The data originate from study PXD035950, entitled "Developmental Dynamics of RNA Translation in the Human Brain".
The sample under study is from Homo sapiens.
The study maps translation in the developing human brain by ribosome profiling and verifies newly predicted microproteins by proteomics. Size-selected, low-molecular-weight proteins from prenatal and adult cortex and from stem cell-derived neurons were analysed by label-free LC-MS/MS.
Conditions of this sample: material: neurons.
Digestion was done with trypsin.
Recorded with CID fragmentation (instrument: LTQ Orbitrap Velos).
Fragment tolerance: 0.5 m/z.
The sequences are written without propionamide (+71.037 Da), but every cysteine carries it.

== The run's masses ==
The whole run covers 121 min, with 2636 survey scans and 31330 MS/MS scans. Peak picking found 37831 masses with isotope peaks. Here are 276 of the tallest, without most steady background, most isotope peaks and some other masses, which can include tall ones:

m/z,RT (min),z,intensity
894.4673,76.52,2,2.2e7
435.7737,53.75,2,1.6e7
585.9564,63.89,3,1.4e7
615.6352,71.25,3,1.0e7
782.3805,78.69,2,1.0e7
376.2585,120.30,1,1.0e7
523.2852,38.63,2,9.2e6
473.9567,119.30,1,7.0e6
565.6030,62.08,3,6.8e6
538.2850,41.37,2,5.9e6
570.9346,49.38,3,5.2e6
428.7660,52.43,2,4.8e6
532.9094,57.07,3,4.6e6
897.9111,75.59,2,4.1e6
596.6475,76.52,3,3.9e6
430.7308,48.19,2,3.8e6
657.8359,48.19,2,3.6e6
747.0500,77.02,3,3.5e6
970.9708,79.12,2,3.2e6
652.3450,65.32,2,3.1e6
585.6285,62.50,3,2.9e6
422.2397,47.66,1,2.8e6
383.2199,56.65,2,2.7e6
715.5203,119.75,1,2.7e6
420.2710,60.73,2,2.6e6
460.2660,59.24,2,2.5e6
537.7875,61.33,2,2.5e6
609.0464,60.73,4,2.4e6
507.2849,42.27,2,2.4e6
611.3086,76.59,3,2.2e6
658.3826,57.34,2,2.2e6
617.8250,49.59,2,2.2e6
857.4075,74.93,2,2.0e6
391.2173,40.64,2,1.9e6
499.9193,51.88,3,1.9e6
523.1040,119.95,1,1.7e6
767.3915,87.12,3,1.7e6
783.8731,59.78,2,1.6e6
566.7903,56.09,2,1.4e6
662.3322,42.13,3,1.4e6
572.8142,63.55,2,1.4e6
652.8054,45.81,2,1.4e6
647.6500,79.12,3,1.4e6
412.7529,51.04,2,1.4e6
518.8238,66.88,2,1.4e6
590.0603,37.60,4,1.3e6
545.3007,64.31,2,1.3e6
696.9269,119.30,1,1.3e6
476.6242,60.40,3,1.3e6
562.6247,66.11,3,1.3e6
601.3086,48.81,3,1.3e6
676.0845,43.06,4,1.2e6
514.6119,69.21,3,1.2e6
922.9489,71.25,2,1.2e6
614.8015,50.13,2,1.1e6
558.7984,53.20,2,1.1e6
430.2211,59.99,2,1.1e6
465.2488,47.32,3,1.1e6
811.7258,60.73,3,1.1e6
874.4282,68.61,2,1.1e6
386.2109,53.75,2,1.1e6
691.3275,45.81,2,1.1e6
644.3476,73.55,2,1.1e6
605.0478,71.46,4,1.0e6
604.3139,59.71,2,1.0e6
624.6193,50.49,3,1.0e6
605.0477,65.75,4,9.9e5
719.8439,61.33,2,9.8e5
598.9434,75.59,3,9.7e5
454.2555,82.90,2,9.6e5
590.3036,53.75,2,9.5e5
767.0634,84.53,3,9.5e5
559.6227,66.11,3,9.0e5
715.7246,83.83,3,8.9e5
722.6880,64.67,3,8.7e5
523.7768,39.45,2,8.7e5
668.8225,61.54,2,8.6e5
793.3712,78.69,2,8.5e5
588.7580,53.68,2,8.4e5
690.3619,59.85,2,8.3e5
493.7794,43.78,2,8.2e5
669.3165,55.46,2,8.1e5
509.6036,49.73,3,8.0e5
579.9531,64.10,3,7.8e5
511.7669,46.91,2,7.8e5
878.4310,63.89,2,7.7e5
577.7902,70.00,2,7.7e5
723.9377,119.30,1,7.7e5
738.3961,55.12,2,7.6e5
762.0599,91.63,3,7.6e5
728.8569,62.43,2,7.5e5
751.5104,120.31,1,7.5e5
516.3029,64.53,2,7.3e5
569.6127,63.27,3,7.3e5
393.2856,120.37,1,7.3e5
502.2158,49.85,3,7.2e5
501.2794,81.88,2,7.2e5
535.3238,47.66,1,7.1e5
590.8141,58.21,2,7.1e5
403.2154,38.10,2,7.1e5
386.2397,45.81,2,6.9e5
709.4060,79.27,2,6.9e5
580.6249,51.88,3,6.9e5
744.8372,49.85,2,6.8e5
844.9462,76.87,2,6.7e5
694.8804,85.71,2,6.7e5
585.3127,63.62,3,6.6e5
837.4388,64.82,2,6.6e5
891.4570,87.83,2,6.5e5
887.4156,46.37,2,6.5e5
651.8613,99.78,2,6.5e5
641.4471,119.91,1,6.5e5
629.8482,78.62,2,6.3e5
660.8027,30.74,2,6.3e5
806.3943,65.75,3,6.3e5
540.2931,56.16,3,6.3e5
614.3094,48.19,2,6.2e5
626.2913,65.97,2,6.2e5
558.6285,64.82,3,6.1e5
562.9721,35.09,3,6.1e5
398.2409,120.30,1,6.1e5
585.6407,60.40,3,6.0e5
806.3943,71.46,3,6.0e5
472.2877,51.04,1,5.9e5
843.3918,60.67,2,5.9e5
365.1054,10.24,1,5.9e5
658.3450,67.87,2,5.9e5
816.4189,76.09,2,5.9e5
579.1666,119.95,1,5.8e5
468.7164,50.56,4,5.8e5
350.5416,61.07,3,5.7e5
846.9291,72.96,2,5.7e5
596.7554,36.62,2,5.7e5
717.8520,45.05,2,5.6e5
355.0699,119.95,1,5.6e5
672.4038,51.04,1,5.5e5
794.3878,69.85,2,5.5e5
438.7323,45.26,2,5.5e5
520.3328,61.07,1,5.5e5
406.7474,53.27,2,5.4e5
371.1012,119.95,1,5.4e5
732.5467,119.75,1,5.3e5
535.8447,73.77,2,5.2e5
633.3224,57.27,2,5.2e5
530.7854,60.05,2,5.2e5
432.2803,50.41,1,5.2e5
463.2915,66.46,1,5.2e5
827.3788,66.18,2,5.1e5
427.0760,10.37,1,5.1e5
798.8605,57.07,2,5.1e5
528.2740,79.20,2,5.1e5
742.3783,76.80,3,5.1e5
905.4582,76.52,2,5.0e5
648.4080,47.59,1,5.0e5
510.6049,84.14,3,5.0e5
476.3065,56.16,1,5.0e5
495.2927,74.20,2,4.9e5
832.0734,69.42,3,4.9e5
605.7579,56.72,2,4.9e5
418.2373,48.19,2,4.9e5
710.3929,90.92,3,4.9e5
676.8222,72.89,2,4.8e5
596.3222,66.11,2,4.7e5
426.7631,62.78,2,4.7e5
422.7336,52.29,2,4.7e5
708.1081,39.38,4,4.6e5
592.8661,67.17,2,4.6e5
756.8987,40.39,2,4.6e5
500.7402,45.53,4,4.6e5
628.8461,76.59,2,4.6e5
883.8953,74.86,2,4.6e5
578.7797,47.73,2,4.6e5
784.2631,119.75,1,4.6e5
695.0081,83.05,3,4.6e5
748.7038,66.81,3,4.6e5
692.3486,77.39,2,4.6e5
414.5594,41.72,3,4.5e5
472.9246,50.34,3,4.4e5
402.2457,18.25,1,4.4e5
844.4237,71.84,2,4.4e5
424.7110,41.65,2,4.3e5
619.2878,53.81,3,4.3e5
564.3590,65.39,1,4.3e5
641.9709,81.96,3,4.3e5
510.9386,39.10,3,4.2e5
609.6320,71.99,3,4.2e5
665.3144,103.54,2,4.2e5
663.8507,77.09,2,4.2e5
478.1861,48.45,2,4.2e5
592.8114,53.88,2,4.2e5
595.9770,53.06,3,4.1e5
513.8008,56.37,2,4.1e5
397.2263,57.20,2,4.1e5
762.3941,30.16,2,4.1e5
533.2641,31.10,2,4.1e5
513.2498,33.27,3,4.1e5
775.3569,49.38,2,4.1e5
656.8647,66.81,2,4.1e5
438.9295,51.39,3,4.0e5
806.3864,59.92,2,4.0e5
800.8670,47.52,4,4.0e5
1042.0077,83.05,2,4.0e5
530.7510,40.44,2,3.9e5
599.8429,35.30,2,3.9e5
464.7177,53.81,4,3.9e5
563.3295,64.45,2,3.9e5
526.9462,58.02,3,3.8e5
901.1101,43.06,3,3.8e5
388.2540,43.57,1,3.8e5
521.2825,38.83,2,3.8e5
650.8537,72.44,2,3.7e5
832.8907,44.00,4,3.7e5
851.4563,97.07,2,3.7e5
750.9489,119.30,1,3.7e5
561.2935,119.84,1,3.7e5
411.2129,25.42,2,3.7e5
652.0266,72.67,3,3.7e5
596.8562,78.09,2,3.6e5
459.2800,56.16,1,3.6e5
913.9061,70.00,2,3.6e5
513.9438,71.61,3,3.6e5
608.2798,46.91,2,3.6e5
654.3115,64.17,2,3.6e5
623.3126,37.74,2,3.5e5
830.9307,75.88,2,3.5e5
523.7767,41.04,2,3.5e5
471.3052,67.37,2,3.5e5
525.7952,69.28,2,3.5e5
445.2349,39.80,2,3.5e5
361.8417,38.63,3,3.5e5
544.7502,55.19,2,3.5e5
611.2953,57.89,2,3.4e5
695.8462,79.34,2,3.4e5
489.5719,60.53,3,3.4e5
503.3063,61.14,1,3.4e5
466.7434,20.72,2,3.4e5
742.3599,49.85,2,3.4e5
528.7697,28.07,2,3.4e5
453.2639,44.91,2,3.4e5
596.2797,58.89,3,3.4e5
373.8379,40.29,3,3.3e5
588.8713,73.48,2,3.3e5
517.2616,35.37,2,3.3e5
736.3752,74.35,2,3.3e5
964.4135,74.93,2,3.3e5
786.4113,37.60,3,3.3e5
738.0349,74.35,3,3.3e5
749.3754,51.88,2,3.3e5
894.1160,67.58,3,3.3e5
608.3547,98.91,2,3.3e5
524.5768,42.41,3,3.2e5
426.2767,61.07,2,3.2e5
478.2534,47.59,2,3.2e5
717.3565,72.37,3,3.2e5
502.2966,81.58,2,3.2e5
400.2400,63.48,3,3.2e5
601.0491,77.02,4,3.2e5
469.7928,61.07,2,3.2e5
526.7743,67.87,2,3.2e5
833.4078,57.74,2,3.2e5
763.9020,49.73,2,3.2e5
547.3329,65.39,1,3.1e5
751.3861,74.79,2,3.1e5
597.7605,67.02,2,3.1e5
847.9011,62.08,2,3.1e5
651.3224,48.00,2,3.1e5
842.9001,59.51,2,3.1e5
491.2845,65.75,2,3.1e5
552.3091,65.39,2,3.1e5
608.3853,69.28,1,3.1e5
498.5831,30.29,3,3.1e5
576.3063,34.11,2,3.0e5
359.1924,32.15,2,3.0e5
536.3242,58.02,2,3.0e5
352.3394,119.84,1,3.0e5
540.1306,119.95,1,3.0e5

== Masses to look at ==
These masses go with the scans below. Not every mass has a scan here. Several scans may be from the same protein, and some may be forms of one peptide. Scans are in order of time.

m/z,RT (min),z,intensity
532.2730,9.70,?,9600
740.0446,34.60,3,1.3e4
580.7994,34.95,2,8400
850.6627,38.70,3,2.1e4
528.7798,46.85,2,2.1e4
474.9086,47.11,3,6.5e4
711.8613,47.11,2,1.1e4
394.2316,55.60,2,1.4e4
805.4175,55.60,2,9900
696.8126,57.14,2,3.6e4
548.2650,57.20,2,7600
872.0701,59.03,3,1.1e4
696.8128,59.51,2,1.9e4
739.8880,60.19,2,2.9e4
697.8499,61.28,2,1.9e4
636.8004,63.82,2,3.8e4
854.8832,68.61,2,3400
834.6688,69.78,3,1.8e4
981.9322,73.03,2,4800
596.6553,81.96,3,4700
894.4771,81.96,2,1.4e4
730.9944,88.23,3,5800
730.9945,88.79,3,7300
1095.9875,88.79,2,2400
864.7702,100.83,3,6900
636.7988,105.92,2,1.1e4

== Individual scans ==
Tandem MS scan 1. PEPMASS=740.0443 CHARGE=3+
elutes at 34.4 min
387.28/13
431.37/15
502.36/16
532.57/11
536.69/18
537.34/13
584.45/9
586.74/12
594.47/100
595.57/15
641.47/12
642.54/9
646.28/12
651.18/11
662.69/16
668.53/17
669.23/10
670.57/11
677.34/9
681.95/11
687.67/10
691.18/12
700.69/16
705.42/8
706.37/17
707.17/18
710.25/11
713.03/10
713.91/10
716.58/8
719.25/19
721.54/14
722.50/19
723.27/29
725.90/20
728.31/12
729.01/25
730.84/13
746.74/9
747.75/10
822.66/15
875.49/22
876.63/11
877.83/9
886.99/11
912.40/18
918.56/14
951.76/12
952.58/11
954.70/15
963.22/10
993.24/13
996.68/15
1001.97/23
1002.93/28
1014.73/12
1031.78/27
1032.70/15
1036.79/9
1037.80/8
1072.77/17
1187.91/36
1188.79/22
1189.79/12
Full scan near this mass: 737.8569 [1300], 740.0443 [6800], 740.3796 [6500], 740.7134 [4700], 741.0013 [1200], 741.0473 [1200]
Peptide candidates:
#1 TNTEEKNTLPSKETIQQEK: high
Peak identities: y4 532.57; y10(2+) 594.47; y11(2+) 651.18; y6 746.74; y14(2+) 822.66; y7 875.49; y7 iso1 876.63; b8 918.56; y16(2+) 951.76; b9 1031.78; b9 iso1 1032.70; b18(2+) 1036.79; y10 1187.91; y10 iso1 1188.79

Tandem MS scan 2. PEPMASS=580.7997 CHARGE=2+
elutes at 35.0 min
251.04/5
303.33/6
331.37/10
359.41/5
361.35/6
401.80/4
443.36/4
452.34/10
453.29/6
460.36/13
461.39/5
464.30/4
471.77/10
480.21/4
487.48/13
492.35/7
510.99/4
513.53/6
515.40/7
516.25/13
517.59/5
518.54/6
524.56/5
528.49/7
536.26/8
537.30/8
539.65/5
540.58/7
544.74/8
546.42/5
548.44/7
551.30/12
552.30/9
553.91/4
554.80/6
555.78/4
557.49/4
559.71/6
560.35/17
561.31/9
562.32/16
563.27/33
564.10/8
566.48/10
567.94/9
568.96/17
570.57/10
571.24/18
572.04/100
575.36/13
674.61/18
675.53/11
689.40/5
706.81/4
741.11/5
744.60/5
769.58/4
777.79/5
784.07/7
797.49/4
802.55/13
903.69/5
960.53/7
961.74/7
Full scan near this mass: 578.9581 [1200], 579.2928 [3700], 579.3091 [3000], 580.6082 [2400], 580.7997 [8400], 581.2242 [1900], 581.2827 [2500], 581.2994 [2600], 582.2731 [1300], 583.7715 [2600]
Peptide candidates:
#1 LSGTQVDEGVR: high
Peak identities: y3 331.37; b4 359.41; y7(2+) 401.80; y8(2+) 452.34; y4 460.36; y4 iso1 461.39; b5 487.48; y5-18 557.49; parent-18(2+) 572.04; y5 575.36; y6 674.61; y7 802.55; y9 960.53

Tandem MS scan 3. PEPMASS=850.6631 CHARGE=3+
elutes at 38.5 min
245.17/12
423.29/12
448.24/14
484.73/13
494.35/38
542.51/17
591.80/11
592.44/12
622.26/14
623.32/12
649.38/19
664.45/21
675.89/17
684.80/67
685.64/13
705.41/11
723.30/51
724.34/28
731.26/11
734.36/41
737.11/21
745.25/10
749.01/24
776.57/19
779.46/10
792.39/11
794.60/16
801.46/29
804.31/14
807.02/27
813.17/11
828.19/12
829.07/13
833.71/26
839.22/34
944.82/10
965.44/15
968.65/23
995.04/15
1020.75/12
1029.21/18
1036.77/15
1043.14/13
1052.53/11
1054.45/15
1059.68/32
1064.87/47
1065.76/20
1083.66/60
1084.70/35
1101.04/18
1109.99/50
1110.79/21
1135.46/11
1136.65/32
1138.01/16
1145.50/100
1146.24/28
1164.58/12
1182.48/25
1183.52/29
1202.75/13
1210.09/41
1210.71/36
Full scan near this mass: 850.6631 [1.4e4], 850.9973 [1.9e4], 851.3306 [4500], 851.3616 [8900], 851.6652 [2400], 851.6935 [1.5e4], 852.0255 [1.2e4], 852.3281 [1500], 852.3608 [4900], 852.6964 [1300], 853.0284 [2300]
Peptide candidates:
#1 NADMSEDM[Dioxidation]QQDAVDCATQAM[Oxidation]EK: medium
#2 NADM[Dioxidation]SEDMQQDAVDCATQAM[Oxidation]EK: very low
Localization is not certain.
Peak identities (best match): y3 423.29; y4 494.35; y9(2+) 542.51; y10(2+) or b10(2+) 591.80; y5 622.26; b11(2+) 649.38; b12-18(2+) or y12-18(2+) 675.89; b12(2+) or y12(2+) 684.80; y6-18 705.41; y6 723.30; y6 iso1 724.34; b13(2+) 734.36; b7-18 745.25; y13(2+) 749.01; y7 794.60; y14(2+) 813.17; y8 968.65; b18(2+) 1029.21; b9 1054.45; b19(2+) 1064.87; y9 1083.66; y9 iso1 1084.70; b20(2+) 1138.01; y10-18 or b10-18 1164.58; b10 or y10 1182.48; b21(2+) 1202.75

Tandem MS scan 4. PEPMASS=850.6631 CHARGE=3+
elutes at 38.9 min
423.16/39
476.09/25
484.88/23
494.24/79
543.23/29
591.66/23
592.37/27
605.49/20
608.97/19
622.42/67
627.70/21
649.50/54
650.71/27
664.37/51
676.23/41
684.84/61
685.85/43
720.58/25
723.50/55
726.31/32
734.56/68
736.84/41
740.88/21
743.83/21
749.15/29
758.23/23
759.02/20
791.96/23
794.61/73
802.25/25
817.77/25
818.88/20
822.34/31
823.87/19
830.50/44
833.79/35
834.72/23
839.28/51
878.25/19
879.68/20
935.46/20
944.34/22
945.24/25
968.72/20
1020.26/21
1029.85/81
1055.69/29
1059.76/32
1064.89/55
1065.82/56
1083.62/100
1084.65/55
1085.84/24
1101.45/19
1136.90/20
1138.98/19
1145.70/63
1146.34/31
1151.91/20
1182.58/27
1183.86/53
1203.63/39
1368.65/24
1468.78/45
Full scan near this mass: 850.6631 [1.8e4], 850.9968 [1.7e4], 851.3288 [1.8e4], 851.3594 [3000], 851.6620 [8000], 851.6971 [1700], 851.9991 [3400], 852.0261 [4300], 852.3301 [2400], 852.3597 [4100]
Peptide candidates:
#1 NADM[Dioxidation]SEDMQQDAVDCATQAM[Oxidation]EK: low
#2 NADMSEDM[Dioxidation]QQDAVDCATQAM[Oxidation]EK: very low
Localization is not certain.
Peak identities (best match): y3 423.16; y8(2+) 484.88; y4 494.24; y5-17 605.49; y5 622.42; y11(2+) 627.70; b11(2+) 649.50; b12(2+) or y12(2+) 684.84; y6 723.50; b13(2+) 734.56; y13(2+) 749.15; b14(2+) 791.96; y7 794.61; y8 968.72; b18-18(2+) 1020.26; b19-18(2+) 1055.69; b19(2+) 1064.89; y9 1083.62; y9 iso1 1084.65; y10 or b10 1182.58; y12 or b12 1368.65

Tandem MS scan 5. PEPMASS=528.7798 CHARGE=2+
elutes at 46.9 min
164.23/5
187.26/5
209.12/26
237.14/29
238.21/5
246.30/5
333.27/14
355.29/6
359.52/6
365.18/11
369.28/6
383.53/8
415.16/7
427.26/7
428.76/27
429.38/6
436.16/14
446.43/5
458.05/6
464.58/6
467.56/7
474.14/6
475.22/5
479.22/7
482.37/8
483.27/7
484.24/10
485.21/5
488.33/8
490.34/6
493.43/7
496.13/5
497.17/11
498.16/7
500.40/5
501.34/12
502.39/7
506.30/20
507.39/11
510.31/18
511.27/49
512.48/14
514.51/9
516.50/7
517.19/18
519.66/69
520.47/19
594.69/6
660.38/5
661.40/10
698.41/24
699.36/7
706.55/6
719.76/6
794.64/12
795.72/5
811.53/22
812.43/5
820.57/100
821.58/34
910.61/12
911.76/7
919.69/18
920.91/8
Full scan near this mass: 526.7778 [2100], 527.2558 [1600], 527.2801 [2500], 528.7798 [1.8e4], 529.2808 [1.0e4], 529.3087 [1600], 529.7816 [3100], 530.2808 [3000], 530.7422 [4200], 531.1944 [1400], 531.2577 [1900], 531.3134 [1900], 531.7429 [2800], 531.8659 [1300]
Peptide candidates:
#1 HVNMSELVK: high
Peak identities: b2 237.14; y2 246.30; b3-18 333.27; y3 359.52; b4 482.37; y4 488.33; parent-18(2+) 519.66; b6 698.41; b6 iso1 699.36; y6 706.55; b7 811.53; b7 iso1 812.43; y7 820.57; y7 iso1 821.58; b8 910.61; b8 iso1 911.76; y8 919.69

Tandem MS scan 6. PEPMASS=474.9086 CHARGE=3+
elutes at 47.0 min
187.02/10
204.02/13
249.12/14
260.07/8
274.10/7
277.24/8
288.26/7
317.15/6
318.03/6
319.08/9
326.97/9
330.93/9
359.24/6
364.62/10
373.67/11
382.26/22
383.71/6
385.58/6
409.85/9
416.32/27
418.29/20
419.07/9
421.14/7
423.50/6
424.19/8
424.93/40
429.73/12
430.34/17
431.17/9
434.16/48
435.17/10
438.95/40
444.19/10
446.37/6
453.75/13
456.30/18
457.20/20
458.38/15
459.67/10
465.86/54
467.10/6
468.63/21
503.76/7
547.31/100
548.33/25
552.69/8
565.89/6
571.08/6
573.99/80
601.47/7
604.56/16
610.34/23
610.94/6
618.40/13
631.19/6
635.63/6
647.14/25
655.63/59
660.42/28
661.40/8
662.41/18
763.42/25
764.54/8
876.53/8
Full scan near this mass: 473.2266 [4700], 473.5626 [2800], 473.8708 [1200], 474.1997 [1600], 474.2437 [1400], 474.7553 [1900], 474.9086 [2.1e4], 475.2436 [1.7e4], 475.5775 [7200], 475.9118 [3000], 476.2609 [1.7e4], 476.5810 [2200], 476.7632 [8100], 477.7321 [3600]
Peptide candidates:
#1 LYKDDQLLDDGK: high
Peak identities: y2 204.02; a2 249.12; b2 277.24; y3 319.08; y6(2+) 330.93; b6(2+) 382.26; b7-18(2+) 429.73; y4 434.16; y4 iso1 435.17; b7(2+) 438.95; y5 547.31; y5 iso1 548.33; y10(2+) 573.99; b10-18(2+) 601.47; b10(2+) 610.34; y11(2+) 655.63; y6 660.42; y6 iso1 661.40; b6 763.42; b6 iso1 764.54; b7 876.53

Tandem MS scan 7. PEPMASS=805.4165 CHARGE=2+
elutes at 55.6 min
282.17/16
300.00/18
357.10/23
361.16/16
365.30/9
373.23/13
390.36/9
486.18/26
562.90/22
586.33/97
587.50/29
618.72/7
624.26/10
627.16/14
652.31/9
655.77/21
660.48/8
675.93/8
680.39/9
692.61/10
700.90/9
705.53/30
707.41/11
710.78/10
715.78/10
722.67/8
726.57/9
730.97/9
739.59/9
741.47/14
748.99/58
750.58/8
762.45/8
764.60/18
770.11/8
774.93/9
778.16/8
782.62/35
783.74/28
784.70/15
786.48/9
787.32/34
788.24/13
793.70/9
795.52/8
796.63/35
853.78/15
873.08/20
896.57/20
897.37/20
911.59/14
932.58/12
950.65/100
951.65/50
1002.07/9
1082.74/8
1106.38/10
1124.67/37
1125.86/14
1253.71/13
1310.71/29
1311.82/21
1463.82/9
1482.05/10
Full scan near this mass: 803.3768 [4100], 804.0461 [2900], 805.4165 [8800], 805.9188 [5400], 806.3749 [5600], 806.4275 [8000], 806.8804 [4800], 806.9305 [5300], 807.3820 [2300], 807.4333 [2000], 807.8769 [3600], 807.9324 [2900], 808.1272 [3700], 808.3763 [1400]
Peptide candidates:
#1 [Acetyl]-ASVGECPAPVPVKDK: high
Peak identities: b3-18 282.17; b3 300.00; b4 357.10; y3-17 373.23; y3 390.36; b5 486.18; y10(2+) 562.90; y5 586.33; y5 iso1 587.50; y12(2+) 655.77; b6 660.48; y13(2+) 705.53; y14(2+) 748.99; y7 782.62; parent-18(2+) 796.63; y9-18 932.58; y9 950.65; y9 iso1 951.65; y10 1124.67; y10 iso1 1125.86; y11 1253.71; y12 1310.71; y12 iso1 1311.82; b14 1463.82

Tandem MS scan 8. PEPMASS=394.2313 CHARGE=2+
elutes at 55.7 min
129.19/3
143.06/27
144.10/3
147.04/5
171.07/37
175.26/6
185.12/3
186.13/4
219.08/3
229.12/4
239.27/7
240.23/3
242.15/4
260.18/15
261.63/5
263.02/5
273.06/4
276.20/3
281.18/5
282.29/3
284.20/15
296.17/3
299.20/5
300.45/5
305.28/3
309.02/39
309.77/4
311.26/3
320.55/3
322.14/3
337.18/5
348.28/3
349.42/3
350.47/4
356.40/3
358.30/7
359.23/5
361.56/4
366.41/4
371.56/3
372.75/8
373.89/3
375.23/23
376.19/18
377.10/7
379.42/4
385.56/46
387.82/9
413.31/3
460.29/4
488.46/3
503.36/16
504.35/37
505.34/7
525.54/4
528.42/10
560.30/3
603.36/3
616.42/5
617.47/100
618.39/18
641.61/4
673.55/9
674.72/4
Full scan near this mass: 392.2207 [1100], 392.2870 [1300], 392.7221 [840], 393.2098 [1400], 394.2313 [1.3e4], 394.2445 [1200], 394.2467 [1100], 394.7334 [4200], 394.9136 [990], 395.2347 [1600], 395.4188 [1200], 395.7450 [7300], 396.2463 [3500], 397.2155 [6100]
Peptide candidates:
#1 GLIEDIK: low
#2 GLLEDLK: low
I/L variants: identical fragment masses.
Peak identities (best match): a2 143.06; y1 147.04; b2 171.07; y2 260.18; b3 284.20; y5(2+) 309.02; y3 375.23; parent-18(2+) 385.56; b4 413.31; y4 504.35; y4 iso1 505.34; b5 528.42; y5 617.47; y5 iso1 618.39

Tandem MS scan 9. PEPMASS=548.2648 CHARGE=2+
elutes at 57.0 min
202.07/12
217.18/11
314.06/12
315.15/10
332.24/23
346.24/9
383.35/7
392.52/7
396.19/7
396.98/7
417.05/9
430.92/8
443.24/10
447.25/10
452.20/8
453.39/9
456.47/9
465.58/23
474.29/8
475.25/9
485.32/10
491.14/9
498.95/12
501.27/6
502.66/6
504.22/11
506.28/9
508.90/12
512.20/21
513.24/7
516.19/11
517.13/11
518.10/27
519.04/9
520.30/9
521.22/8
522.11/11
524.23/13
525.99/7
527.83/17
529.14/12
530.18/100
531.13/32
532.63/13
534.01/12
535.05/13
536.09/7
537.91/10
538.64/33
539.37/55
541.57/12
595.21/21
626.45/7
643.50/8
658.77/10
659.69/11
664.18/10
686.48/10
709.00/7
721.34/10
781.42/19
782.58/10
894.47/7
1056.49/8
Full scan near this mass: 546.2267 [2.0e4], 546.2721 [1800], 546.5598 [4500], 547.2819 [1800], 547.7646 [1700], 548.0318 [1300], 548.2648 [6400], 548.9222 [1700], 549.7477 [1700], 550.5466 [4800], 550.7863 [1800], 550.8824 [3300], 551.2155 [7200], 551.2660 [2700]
Peptide candidates:
#1 SNIWAAYDR: high
Peak identities: b2 202.07; y3 453.39; b4 501.27; y4 524.23; parent-18(2+) 539.37; y5 595.21; b6-17 626.45; b6 643.50; y6 781.42; y6 iso1 782.58; y7 894.47

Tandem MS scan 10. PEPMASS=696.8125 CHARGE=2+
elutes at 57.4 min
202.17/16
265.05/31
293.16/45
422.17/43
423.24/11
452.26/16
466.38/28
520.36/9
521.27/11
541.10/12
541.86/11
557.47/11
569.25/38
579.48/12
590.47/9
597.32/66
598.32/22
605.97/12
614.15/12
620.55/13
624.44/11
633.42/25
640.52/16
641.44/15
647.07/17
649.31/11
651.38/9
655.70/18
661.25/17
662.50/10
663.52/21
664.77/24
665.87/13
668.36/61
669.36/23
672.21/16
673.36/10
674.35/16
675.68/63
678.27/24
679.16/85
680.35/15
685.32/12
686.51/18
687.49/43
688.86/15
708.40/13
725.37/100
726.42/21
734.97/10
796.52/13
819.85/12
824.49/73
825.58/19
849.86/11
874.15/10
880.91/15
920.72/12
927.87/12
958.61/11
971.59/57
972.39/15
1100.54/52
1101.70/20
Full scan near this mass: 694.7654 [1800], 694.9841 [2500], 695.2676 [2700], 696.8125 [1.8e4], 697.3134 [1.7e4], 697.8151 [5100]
Peptide candidates:
#1 YEEFVQMM[Oxidation]TAK: fairly high
Peak identities: a2 265.05; b2 293.16; b3 422.17; b3 iso1 423.24; y4 466.38; b4 569.25; y5 597.32; y5 iso1 598.32; b5 668.36; b5 iso1 669.36; parent-18(2+) 687.49; y6 725.37; y6 iso1 726.42; b6 796.52; y7 824.49; y7 iso1 825.58; y8 971.59; y9 1100.54; y9 iso1 1101.70

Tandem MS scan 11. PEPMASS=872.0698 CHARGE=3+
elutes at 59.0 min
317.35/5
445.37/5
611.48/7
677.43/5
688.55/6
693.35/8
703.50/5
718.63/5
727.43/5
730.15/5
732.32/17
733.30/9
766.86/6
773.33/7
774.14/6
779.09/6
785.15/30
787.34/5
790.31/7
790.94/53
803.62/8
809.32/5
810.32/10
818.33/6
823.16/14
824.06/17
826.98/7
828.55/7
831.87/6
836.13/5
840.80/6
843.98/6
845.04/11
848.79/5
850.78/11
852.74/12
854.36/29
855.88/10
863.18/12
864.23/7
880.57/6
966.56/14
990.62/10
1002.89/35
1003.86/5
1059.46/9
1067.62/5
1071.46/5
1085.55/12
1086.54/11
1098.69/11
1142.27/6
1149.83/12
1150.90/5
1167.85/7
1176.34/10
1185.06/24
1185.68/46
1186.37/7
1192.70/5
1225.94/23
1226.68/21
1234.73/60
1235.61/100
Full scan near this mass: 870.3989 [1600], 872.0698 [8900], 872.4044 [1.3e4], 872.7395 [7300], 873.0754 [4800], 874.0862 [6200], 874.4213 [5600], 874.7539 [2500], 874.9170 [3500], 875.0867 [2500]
Peptide candidates:
#1 SSPPELPDVM[Oxidation]KPQDSGSSANEQAVQ: fairly high
Peak identities: y3 317.35; y4 445.37; b6 611.48; y15(2+) 773.33; b8 823.16; y10 990.62; y19(2+) 1002.89; y11-18 or y20(2+) 1059.46; b21(2+) 1085.55; b22(2+) 1149.83; b23(2+) 1185.06; y12 1192.70; b24(2+) 1234.73

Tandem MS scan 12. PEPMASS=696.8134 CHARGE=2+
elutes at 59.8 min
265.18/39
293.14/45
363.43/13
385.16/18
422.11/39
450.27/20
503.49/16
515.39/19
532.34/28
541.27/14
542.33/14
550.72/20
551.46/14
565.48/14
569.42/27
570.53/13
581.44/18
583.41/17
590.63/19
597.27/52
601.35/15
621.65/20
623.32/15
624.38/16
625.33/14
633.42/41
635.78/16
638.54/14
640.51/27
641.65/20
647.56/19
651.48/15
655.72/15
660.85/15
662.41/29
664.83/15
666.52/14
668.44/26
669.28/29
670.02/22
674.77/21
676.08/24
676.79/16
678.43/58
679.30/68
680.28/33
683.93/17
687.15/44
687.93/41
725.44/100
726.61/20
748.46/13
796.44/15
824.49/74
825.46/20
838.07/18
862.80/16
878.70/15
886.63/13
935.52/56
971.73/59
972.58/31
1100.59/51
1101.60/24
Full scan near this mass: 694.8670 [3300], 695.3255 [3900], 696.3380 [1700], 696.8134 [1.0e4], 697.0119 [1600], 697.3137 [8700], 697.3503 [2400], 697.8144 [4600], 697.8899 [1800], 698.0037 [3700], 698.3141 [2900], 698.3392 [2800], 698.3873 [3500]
Same precursor as scan 10, but 2 min later. A modification may sit on another residue here, which would move the fragments between the two sites. The peaks in common include that scan's b4, b5, b6, y5, y6, y7, y8 and y9.
Peptide candidates:
#1 YEEFVQM[Oxidation]MTAK: fairly high
#2 YEEFVQMM[Oxidation]TAK: very low
Localization is not certain.
Peak identities (best match): a2 265.18; b2 293.14; y6(2+) 363.43; b3 422.11; y4 450.27; a4 541.27; b4 569.42; b4 iso1 570.53; y5 597.27; b5 668.44; y6 725.44; y6 iso1 726.61; b6 796.44; y7 824.49; y7 iso1 825.46; y8 971.73; y8 iso1 972.58; y9 1100.59; y9 iso1 1101.60

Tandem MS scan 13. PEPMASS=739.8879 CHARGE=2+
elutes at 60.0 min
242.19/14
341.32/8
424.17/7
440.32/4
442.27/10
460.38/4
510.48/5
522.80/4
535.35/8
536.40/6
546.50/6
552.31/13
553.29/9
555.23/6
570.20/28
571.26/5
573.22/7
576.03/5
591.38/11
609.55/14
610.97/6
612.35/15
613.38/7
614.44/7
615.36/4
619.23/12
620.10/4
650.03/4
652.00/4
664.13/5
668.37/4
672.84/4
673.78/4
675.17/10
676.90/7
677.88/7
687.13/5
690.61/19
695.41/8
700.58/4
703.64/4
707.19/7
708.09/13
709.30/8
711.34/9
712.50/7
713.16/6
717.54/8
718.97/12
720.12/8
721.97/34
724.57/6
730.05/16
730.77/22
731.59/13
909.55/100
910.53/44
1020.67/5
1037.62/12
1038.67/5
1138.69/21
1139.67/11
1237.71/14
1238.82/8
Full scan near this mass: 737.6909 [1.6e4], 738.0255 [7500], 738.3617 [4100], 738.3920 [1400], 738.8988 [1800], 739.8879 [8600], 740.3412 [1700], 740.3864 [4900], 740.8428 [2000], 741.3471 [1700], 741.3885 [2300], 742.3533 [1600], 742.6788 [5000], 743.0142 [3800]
Peptide candidates:
#1 LQVTQPTVGM[Oxidation]NFK: high
Peak identities: b2 242.19; b3 341.32; b4-18 424.17; b4 442.27; b5-18 552.31; y4 555.23; b5 or y10(2+) 570.20; y5 612.35; y5 iso1 613.38; y11(2+) 619.23; y6 711.34; parent-18(2+) 730.77; y8 909.55; y8 iso1 910.53; y9-17 1020.67; y9 1037.62; y9 iso1 1038.67; y10 1138.69; y10 iso1 1139.67; y11 1237.71; y11 iso1 1238.82

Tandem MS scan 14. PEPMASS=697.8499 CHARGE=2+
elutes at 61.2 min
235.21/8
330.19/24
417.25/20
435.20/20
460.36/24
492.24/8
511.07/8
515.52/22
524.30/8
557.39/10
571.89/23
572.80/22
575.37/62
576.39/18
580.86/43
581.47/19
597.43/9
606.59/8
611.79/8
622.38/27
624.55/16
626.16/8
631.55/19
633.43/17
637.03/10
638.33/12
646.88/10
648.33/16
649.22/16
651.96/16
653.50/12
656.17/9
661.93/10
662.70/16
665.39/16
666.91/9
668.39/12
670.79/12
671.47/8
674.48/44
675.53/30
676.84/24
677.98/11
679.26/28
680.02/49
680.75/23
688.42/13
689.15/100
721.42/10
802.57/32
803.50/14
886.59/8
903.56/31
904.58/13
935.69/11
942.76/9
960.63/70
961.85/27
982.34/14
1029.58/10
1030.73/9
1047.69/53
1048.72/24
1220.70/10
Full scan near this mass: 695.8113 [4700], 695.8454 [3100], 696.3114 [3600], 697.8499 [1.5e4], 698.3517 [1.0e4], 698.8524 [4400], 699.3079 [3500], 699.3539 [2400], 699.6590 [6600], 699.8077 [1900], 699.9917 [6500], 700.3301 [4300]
Compared with scan 2, this peptide measures about 234.10 Da heavier. Shared peaks include that scan's y4, y5, y6, y7 and y9. Shifted by that mass: that scan's b5 to 721.42 (b7 here).
Peptide candidates:
#1 FSLSGTQVDEGVR: high
Peak identities: b2 235.21; b4-18 417.25; b4 435.20; y4 460.36; b5 492.24; y10(2+) 524.30; y5-18 557.39; y5 575.37; y5 iso1 576.39; y11(2+) 580.86; y12(2+) 624.55; y6 674.48; parent-18(2+) 689.15; b7 721.42; y7 802.57; y8 903.56; y8 iso1 904.58; b9 935.69; y9 960.63; y10-18 1029.58; y10 1047.69; y10 iso1 1048.72; b12 1220.70

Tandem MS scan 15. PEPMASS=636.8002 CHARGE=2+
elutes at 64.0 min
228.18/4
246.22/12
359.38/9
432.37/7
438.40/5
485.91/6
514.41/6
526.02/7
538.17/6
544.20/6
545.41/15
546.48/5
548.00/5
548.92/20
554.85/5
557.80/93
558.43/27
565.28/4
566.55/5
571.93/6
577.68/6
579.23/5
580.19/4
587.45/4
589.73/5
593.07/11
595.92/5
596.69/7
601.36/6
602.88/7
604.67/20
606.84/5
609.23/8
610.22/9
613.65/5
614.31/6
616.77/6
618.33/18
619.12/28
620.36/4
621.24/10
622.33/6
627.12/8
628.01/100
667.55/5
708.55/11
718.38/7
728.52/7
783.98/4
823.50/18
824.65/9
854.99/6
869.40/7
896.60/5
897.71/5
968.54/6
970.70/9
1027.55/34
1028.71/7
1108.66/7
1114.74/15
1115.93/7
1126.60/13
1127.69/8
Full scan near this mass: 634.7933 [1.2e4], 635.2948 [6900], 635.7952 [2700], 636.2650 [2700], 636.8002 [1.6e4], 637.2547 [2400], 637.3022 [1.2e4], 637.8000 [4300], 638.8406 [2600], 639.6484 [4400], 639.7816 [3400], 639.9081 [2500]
Peptide candidates:
#1 SASGM[Oxidation]DYWIVK: high
Peak identities: b3 or y2 246.22; y3 359.38; y7(2+) 485.91; y4 545.41; y4 iso1 546.48; y9-18(2+) 548.92; y9(2+) 557.80; b6 565.28; parent-18(2+) 628.01; y5 708.55; y6 823.50; y6 iso1 824.65; y7 970.70; y8 1027.55; y8 iso1 1028.71; b10-18 1108.66; y9 1114.74; y9 iso1 1115.93; b10 1126.60; b10 iso1 1127.69

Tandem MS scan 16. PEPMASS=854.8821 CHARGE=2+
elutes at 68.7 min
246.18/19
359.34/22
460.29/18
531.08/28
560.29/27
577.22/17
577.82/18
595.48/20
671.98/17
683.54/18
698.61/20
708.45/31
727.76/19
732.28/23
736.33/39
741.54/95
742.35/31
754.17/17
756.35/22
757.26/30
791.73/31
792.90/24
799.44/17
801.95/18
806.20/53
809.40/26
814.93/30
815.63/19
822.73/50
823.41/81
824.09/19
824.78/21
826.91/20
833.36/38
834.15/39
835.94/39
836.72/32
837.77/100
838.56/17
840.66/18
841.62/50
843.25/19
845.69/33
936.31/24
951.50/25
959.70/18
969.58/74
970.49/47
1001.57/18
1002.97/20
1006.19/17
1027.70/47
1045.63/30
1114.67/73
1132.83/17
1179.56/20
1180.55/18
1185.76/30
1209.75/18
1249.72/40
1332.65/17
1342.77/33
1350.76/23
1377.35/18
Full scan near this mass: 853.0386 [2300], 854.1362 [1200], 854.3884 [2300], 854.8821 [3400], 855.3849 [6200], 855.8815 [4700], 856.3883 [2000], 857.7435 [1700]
Against scan 15, this peptide measures about 436.16 Da heavier. Shared peaks include scan 15's y3, y5, y6, y8 and y9. Moved by the same mass: scan 15's b6 to 1001.57 (b10 here).
Peptide candidates:
#1 YGTDSASGM[Oxidation]DYWIVK: high
Peak identities: y2 246.18; y3 359.34; b6-18 577.22; b6 595.48; y5 708.45; y6 823.41; parent-18(2+) 845.69; b10 1001.57; y8 1027.70; y9 1114.67; y10 1185.76; b12-18 1332.65; b12 1350.76

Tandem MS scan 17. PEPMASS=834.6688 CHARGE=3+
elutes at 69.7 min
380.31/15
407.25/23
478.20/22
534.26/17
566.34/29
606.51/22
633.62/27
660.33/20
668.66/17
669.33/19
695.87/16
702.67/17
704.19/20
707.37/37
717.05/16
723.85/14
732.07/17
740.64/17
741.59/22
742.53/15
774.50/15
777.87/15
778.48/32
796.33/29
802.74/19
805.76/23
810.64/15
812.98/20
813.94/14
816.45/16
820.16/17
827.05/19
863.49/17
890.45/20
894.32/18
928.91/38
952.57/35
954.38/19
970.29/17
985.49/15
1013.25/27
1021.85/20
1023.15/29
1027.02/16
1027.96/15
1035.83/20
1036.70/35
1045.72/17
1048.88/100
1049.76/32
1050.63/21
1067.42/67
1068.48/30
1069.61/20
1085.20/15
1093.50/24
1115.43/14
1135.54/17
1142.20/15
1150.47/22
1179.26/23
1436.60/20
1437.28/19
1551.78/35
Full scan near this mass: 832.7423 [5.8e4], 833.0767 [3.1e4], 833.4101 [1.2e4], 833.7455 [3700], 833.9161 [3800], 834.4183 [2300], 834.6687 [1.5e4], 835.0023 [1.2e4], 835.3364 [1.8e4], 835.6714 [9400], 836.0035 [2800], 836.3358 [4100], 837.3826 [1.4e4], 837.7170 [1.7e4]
Peptide candidates:
#1 NADMSEDMQQDAVDCATQAMEK: high
Peak identities: y3 407.25; y4 478.20; y9(2+) 534.26; y5 606.51; b11(2+) 633.62; b12(2+) or y12-17(2+) 668.66; y6 707.37; y7 778.48; b8 894.32; y8 952.57; b18(2+) 1013.25; y18(2+) 1035.83; b19(2+) 1048.88; y9 1067.42; y9 iso1 1068.48; b10 1150.47

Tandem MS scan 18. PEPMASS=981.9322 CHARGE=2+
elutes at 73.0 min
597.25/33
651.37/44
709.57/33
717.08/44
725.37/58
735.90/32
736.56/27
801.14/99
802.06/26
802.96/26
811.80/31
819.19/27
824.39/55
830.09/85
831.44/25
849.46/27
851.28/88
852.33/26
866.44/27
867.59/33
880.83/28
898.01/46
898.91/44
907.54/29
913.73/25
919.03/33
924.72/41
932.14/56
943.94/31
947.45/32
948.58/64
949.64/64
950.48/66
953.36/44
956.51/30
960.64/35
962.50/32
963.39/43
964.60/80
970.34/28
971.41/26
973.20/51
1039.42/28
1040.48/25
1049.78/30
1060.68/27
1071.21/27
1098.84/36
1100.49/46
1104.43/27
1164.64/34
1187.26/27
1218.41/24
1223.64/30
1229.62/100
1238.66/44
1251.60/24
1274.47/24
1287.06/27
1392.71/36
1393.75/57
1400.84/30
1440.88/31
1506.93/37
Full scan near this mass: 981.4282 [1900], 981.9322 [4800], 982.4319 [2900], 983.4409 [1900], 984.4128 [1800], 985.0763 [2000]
Relative to scan 12, this peptide measures about 570.24 Da heavier. Shared peaks include that scan's y5, y6, y7 and y9. Moved by the same mass: that scan's b5 to 1238.66 (b11 here).
Peptide candidates:
#1 GDGQVNYEEFVQM[Oxidation]MTAK: low
#2 GDGQVNYEEFVQMM[Oxidation]TAK: low
Localization is not certain.
Peak identities (best match): y5 597.25; y6 725.37; y7 824.39; y14(2+) 867.59; parent-18(2+) 973.20; y9 1100.49; y10 1229.62; b11 1238.66; y11 1392.71; y12 1506.93

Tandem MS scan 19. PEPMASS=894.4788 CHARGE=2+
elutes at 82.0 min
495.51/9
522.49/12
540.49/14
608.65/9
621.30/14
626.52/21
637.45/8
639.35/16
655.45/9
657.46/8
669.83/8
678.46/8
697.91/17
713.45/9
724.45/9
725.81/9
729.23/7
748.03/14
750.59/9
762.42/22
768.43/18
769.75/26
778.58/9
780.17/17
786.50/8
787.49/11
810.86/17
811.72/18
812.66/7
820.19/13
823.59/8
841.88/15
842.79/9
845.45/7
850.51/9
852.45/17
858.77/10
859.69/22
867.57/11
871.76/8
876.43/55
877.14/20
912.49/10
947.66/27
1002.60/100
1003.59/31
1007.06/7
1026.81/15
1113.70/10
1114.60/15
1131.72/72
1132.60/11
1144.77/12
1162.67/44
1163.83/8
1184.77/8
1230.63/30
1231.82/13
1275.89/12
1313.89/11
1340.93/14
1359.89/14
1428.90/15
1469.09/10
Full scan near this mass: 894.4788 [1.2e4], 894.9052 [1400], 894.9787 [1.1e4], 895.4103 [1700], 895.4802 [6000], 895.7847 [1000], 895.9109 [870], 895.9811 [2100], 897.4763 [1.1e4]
Peptide candidates:
#1 ALTQVLSQANTGGVQSTL: high
Peak identities: b5-18 495.51; b6-18 608.65; b6 626.52; b7 713.45; y8 762.42; b8-18 823.59; y9 876.43; b9 912.49; y10 947.66; b10 1026.81; y12 1162.67; y12 iso1 1163.83; b12 1184.77; y13 1275.89; b14 1340.93; b15 1469.09

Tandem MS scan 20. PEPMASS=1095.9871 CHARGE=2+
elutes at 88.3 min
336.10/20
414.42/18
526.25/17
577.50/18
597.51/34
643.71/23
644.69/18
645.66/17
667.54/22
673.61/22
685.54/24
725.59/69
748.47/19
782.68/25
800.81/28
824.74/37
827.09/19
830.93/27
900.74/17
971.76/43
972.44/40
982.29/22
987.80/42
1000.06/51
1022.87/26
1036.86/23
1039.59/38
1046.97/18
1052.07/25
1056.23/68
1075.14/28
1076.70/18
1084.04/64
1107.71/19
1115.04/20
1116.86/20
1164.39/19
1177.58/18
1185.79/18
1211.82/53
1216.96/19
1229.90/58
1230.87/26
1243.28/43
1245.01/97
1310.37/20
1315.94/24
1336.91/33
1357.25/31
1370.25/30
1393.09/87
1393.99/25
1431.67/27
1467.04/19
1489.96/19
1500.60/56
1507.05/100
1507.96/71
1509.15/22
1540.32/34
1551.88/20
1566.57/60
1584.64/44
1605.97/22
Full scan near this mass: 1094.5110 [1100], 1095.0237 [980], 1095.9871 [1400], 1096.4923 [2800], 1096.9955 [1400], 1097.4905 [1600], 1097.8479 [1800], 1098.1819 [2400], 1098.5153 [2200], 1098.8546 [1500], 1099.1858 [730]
Relative to scan 12, this peptide measures about 798.35 Da heavier. Recurring here: that scan's y5, y6, y7 and y8. Moved by the same mass: scan 12's b5 to 1467.04 (b13 here).
Peptide candidates:
#1 IDGDGQVNYEEFVQMM[Oxidation]TAK: low
#2 IDGDGQVNYEEFVQM[Oxidation]MTAK: low
Localization is not certain.
Peak identities (best match): y5 597.51; b7-18 667.54; b7 685.54; y6 725.59; b8-17 782.68; y7 824.74; y8 971.76; y17(2+) 982.29; y10 1229.90; y10 iso1 1230.87; y11 1393.09; y11 iso1 1393.99; b13 1467.04; y12-17 1489.96; y12 1507.05; y12 iso1 1507.96; y13 1605.97

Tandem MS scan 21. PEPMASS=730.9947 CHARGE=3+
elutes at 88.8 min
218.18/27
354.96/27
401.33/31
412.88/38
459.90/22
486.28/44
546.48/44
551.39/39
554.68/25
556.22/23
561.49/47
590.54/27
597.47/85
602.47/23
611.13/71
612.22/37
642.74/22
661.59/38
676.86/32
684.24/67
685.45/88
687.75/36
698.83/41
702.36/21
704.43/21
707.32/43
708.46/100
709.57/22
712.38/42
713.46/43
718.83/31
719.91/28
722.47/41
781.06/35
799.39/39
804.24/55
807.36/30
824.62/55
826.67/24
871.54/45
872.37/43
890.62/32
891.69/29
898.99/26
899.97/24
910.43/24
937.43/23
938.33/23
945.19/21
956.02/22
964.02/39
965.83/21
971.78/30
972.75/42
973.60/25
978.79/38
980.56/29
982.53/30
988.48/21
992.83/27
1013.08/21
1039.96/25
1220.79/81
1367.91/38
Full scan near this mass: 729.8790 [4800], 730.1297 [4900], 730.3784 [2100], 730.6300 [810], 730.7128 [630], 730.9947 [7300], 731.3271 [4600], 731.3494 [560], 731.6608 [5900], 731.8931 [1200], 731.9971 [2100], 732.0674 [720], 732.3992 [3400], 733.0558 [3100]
Compared with scan 12, the neutral mass is about 798.35 Da heavier. Recurring here: that scan's y5, y7 and y8. Moved by the same mass: scan 12's b3 to 1220.79 (b11 here), b4 to 1367.91 (b12 here).
Peptide candidates:
#1 IDGDGQVNYEEFVQM[Oxidation]MTAK: medium
#2 IDGDGQVNYEEFVQMM[Oxidation]TAK: very low
Localization is not certain.
Peak identities (best match): y2 218.18; b4 401.33; y7(2+) 412.88; b10(2+) 546.48; y5 597.47; b11(2+) 611.13; b7 685.45; b8 799.39; y7 824.62; b15(2+) 871.54; y8 971.78; b17-18(2+) 978.79; b11 1220.79; b12 1367.91

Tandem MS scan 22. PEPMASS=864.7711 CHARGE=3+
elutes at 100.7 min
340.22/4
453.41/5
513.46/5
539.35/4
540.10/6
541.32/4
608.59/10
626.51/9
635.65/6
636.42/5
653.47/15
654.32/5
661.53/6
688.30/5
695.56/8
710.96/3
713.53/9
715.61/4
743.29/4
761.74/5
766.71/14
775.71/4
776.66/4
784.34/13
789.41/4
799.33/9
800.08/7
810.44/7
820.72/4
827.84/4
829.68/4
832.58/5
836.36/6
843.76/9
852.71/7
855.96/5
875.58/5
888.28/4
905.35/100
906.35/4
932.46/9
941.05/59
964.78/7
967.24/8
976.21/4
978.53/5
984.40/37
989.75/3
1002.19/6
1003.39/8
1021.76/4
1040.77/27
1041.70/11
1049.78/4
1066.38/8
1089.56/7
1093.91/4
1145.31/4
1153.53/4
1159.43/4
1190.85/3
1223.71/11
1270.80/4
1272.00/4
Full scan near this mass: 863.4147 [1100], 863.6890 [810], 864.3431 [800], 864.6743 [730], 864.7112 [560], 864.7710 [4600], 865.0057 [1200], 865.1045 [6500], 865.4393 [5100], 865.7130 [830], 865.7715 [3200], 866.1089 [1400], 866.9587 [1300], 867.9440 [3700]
Peptide candidates:
#1 SIQALLSAPNPDDPLANDVAEQWK: fairly high
Peak identities: b5 513.46; b6-18 608.59; b6 626.51; y5 661.53; b7-18 695.56; b7 713.53; b8-18 or b15(2+) 766.71; b8 784.34; y14(2+) 799.33; y7 875.58; y16(2+) 905.35; y18(2+) 984.40; y8 989.75; b20(2+) 1002.19; y19(2+) 1040.77; b23(2+) 1223.71; y11 1270.80

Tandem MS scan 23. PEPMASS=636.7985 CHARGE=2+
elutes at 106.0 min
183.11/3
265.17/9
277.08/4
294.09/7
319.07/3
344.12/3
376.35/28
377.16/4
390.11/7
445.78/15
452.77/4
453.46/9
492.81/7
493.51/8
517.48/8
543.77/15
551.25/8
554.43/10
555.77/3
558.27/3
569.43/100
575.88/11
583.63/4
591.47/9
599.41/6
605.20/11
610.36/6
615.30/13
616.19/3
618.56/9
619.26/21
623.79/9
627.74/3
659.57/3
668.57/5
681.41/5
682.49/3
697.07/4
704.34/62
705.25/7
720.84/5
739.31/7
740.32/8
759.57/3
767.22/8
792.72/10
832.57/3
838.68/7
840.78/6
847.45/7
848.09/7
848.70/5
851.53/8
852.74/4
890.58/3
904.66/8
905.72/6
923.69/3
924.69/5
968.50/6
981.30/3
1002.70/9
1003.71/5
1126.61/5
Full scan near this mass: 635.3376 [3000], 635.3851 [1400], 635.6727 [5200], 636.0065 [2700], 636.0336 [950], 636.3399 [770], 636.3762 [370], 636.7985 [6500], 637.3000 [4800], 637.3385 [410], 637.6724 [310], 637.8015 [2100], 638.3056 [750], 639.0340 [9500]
Peptide candidates:
#1 DFSPSGIFGAFQ: high
Peak identities: y2 294.09; y5-18 551.25; y5 569.43; b6 591.47; b7 704.34; b7 iso1 705.25; b8 851.53; b9-18 890.58; y9 923.69; b11 1126.61

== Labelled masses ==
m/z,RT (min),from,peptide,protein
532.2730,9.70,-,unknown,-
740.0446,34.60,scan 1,TNTEEKNTLPSKETIQQEK,TMSB15A
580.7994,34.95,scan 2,LSGTQVDEGVR,DPYSL3
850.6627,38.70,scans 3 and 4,NADMSEDM[Dioxidation]QQDAVDCATQAM[Oxidation]EK (site uncertain),DYNLL2
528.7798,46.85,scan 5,HVNMSELVK,MAP1LC3A
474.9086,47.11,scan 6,LYKDDQLLDDGK,ELOB
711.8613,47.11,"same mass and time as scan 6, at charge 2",LYKDDQLLDDGK,ELOB
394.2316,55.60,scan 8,GLIEDIK (I or L uncertain),MRPS21 (or a close relative)
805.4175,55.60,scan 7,[Acetyl]-ASVGECPAPVPVKDK,ATP5MF
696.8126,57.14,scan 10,YEEFVQMM[Oxidation]TAK,CALM1
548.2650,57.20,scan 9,SNIWAAYDR,LAMTOR2
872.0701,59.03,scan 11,SSPPELPDVM[Oxidation]KPQDSGSSANEQAVQ,ELOB
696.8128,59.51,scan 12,YEEFVQM[Oxidation]MTAK (site uncertain),CALM1
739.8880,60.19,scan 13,LQVTQPTVGM[Oxidation]NFK,RPS17
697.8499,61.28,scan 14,FSLSGTQVDEGVR,DPYSL3
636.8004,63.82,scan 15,SASGM[Oxidation]DYWIVK,CTSC
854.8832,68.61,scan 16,YGTDSASGM[Oxidation]DYWIVK,CTSC
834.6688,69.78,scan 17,NADMSEDMQQDAVDCATQAMEK,DYNLL2
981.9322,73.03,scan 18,GDGQVNYEEFVQM[Oxidation]MTAK (site uncertain),CALM1
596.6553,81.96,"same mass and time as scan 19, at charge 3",ALTQVLSQANTGGVQSTL,LAMTOR2
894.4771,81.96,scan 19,ALTQVLSQANTGGVQSTL,LAMTOR2
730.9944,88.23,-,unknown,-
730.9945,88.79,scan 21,IDGDGQVNYEEFVQM[Oxidation]MTAK (site uncertain),CALM1
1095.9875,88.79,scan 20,IDGDGQVNYEEFVQMM[Oxidation]TAK (site uncertain),CALM1
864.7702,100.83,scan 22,SIQALLSAPNPDDPLANDVAEQWK,UBE2N
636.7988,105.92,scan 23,DFSPSGIFGAFQ,ATP5MF

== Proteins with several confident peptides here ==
- Scans 2 and 14: 2 peptides of Dihydropyrimidinase-related protein 3 (DPYSL3, Q14195). These scans cover residues 538-550 of its 570 residues.
- Scans 6 and 11: 2 peptides of Elongin-B (ELOB, Q15370). These scans cover residues 44-55 and 94-118 of its 118 residues.
- Scans 7 and 23: 2 peptides of ATP synthase F(0) complex subunit f, mitochondrial (ATP5MF, P56134). These scans cover residues 2-16 and 34-45 of its 94 residues.
- Scans 9 and 19: 2 peptides of Ragulator complex protein LAMTOR2 (LAMTOR2, Q9Y2Q5). These scans cover residues 6-23 and 50-58 of its 125 residues.
- Scans 10, 12, 18, 20 and 21: 3 peptides of Calmodulin-1 (CALM1, P0DP23). These scans cover residues 131-149 of its 149 residues.
- Scans 15 and 16: 2 peptides of Dipeptidyl peptidase 1 (CTSC, P53634). These scans cover residues 412-426 of its 463 residues.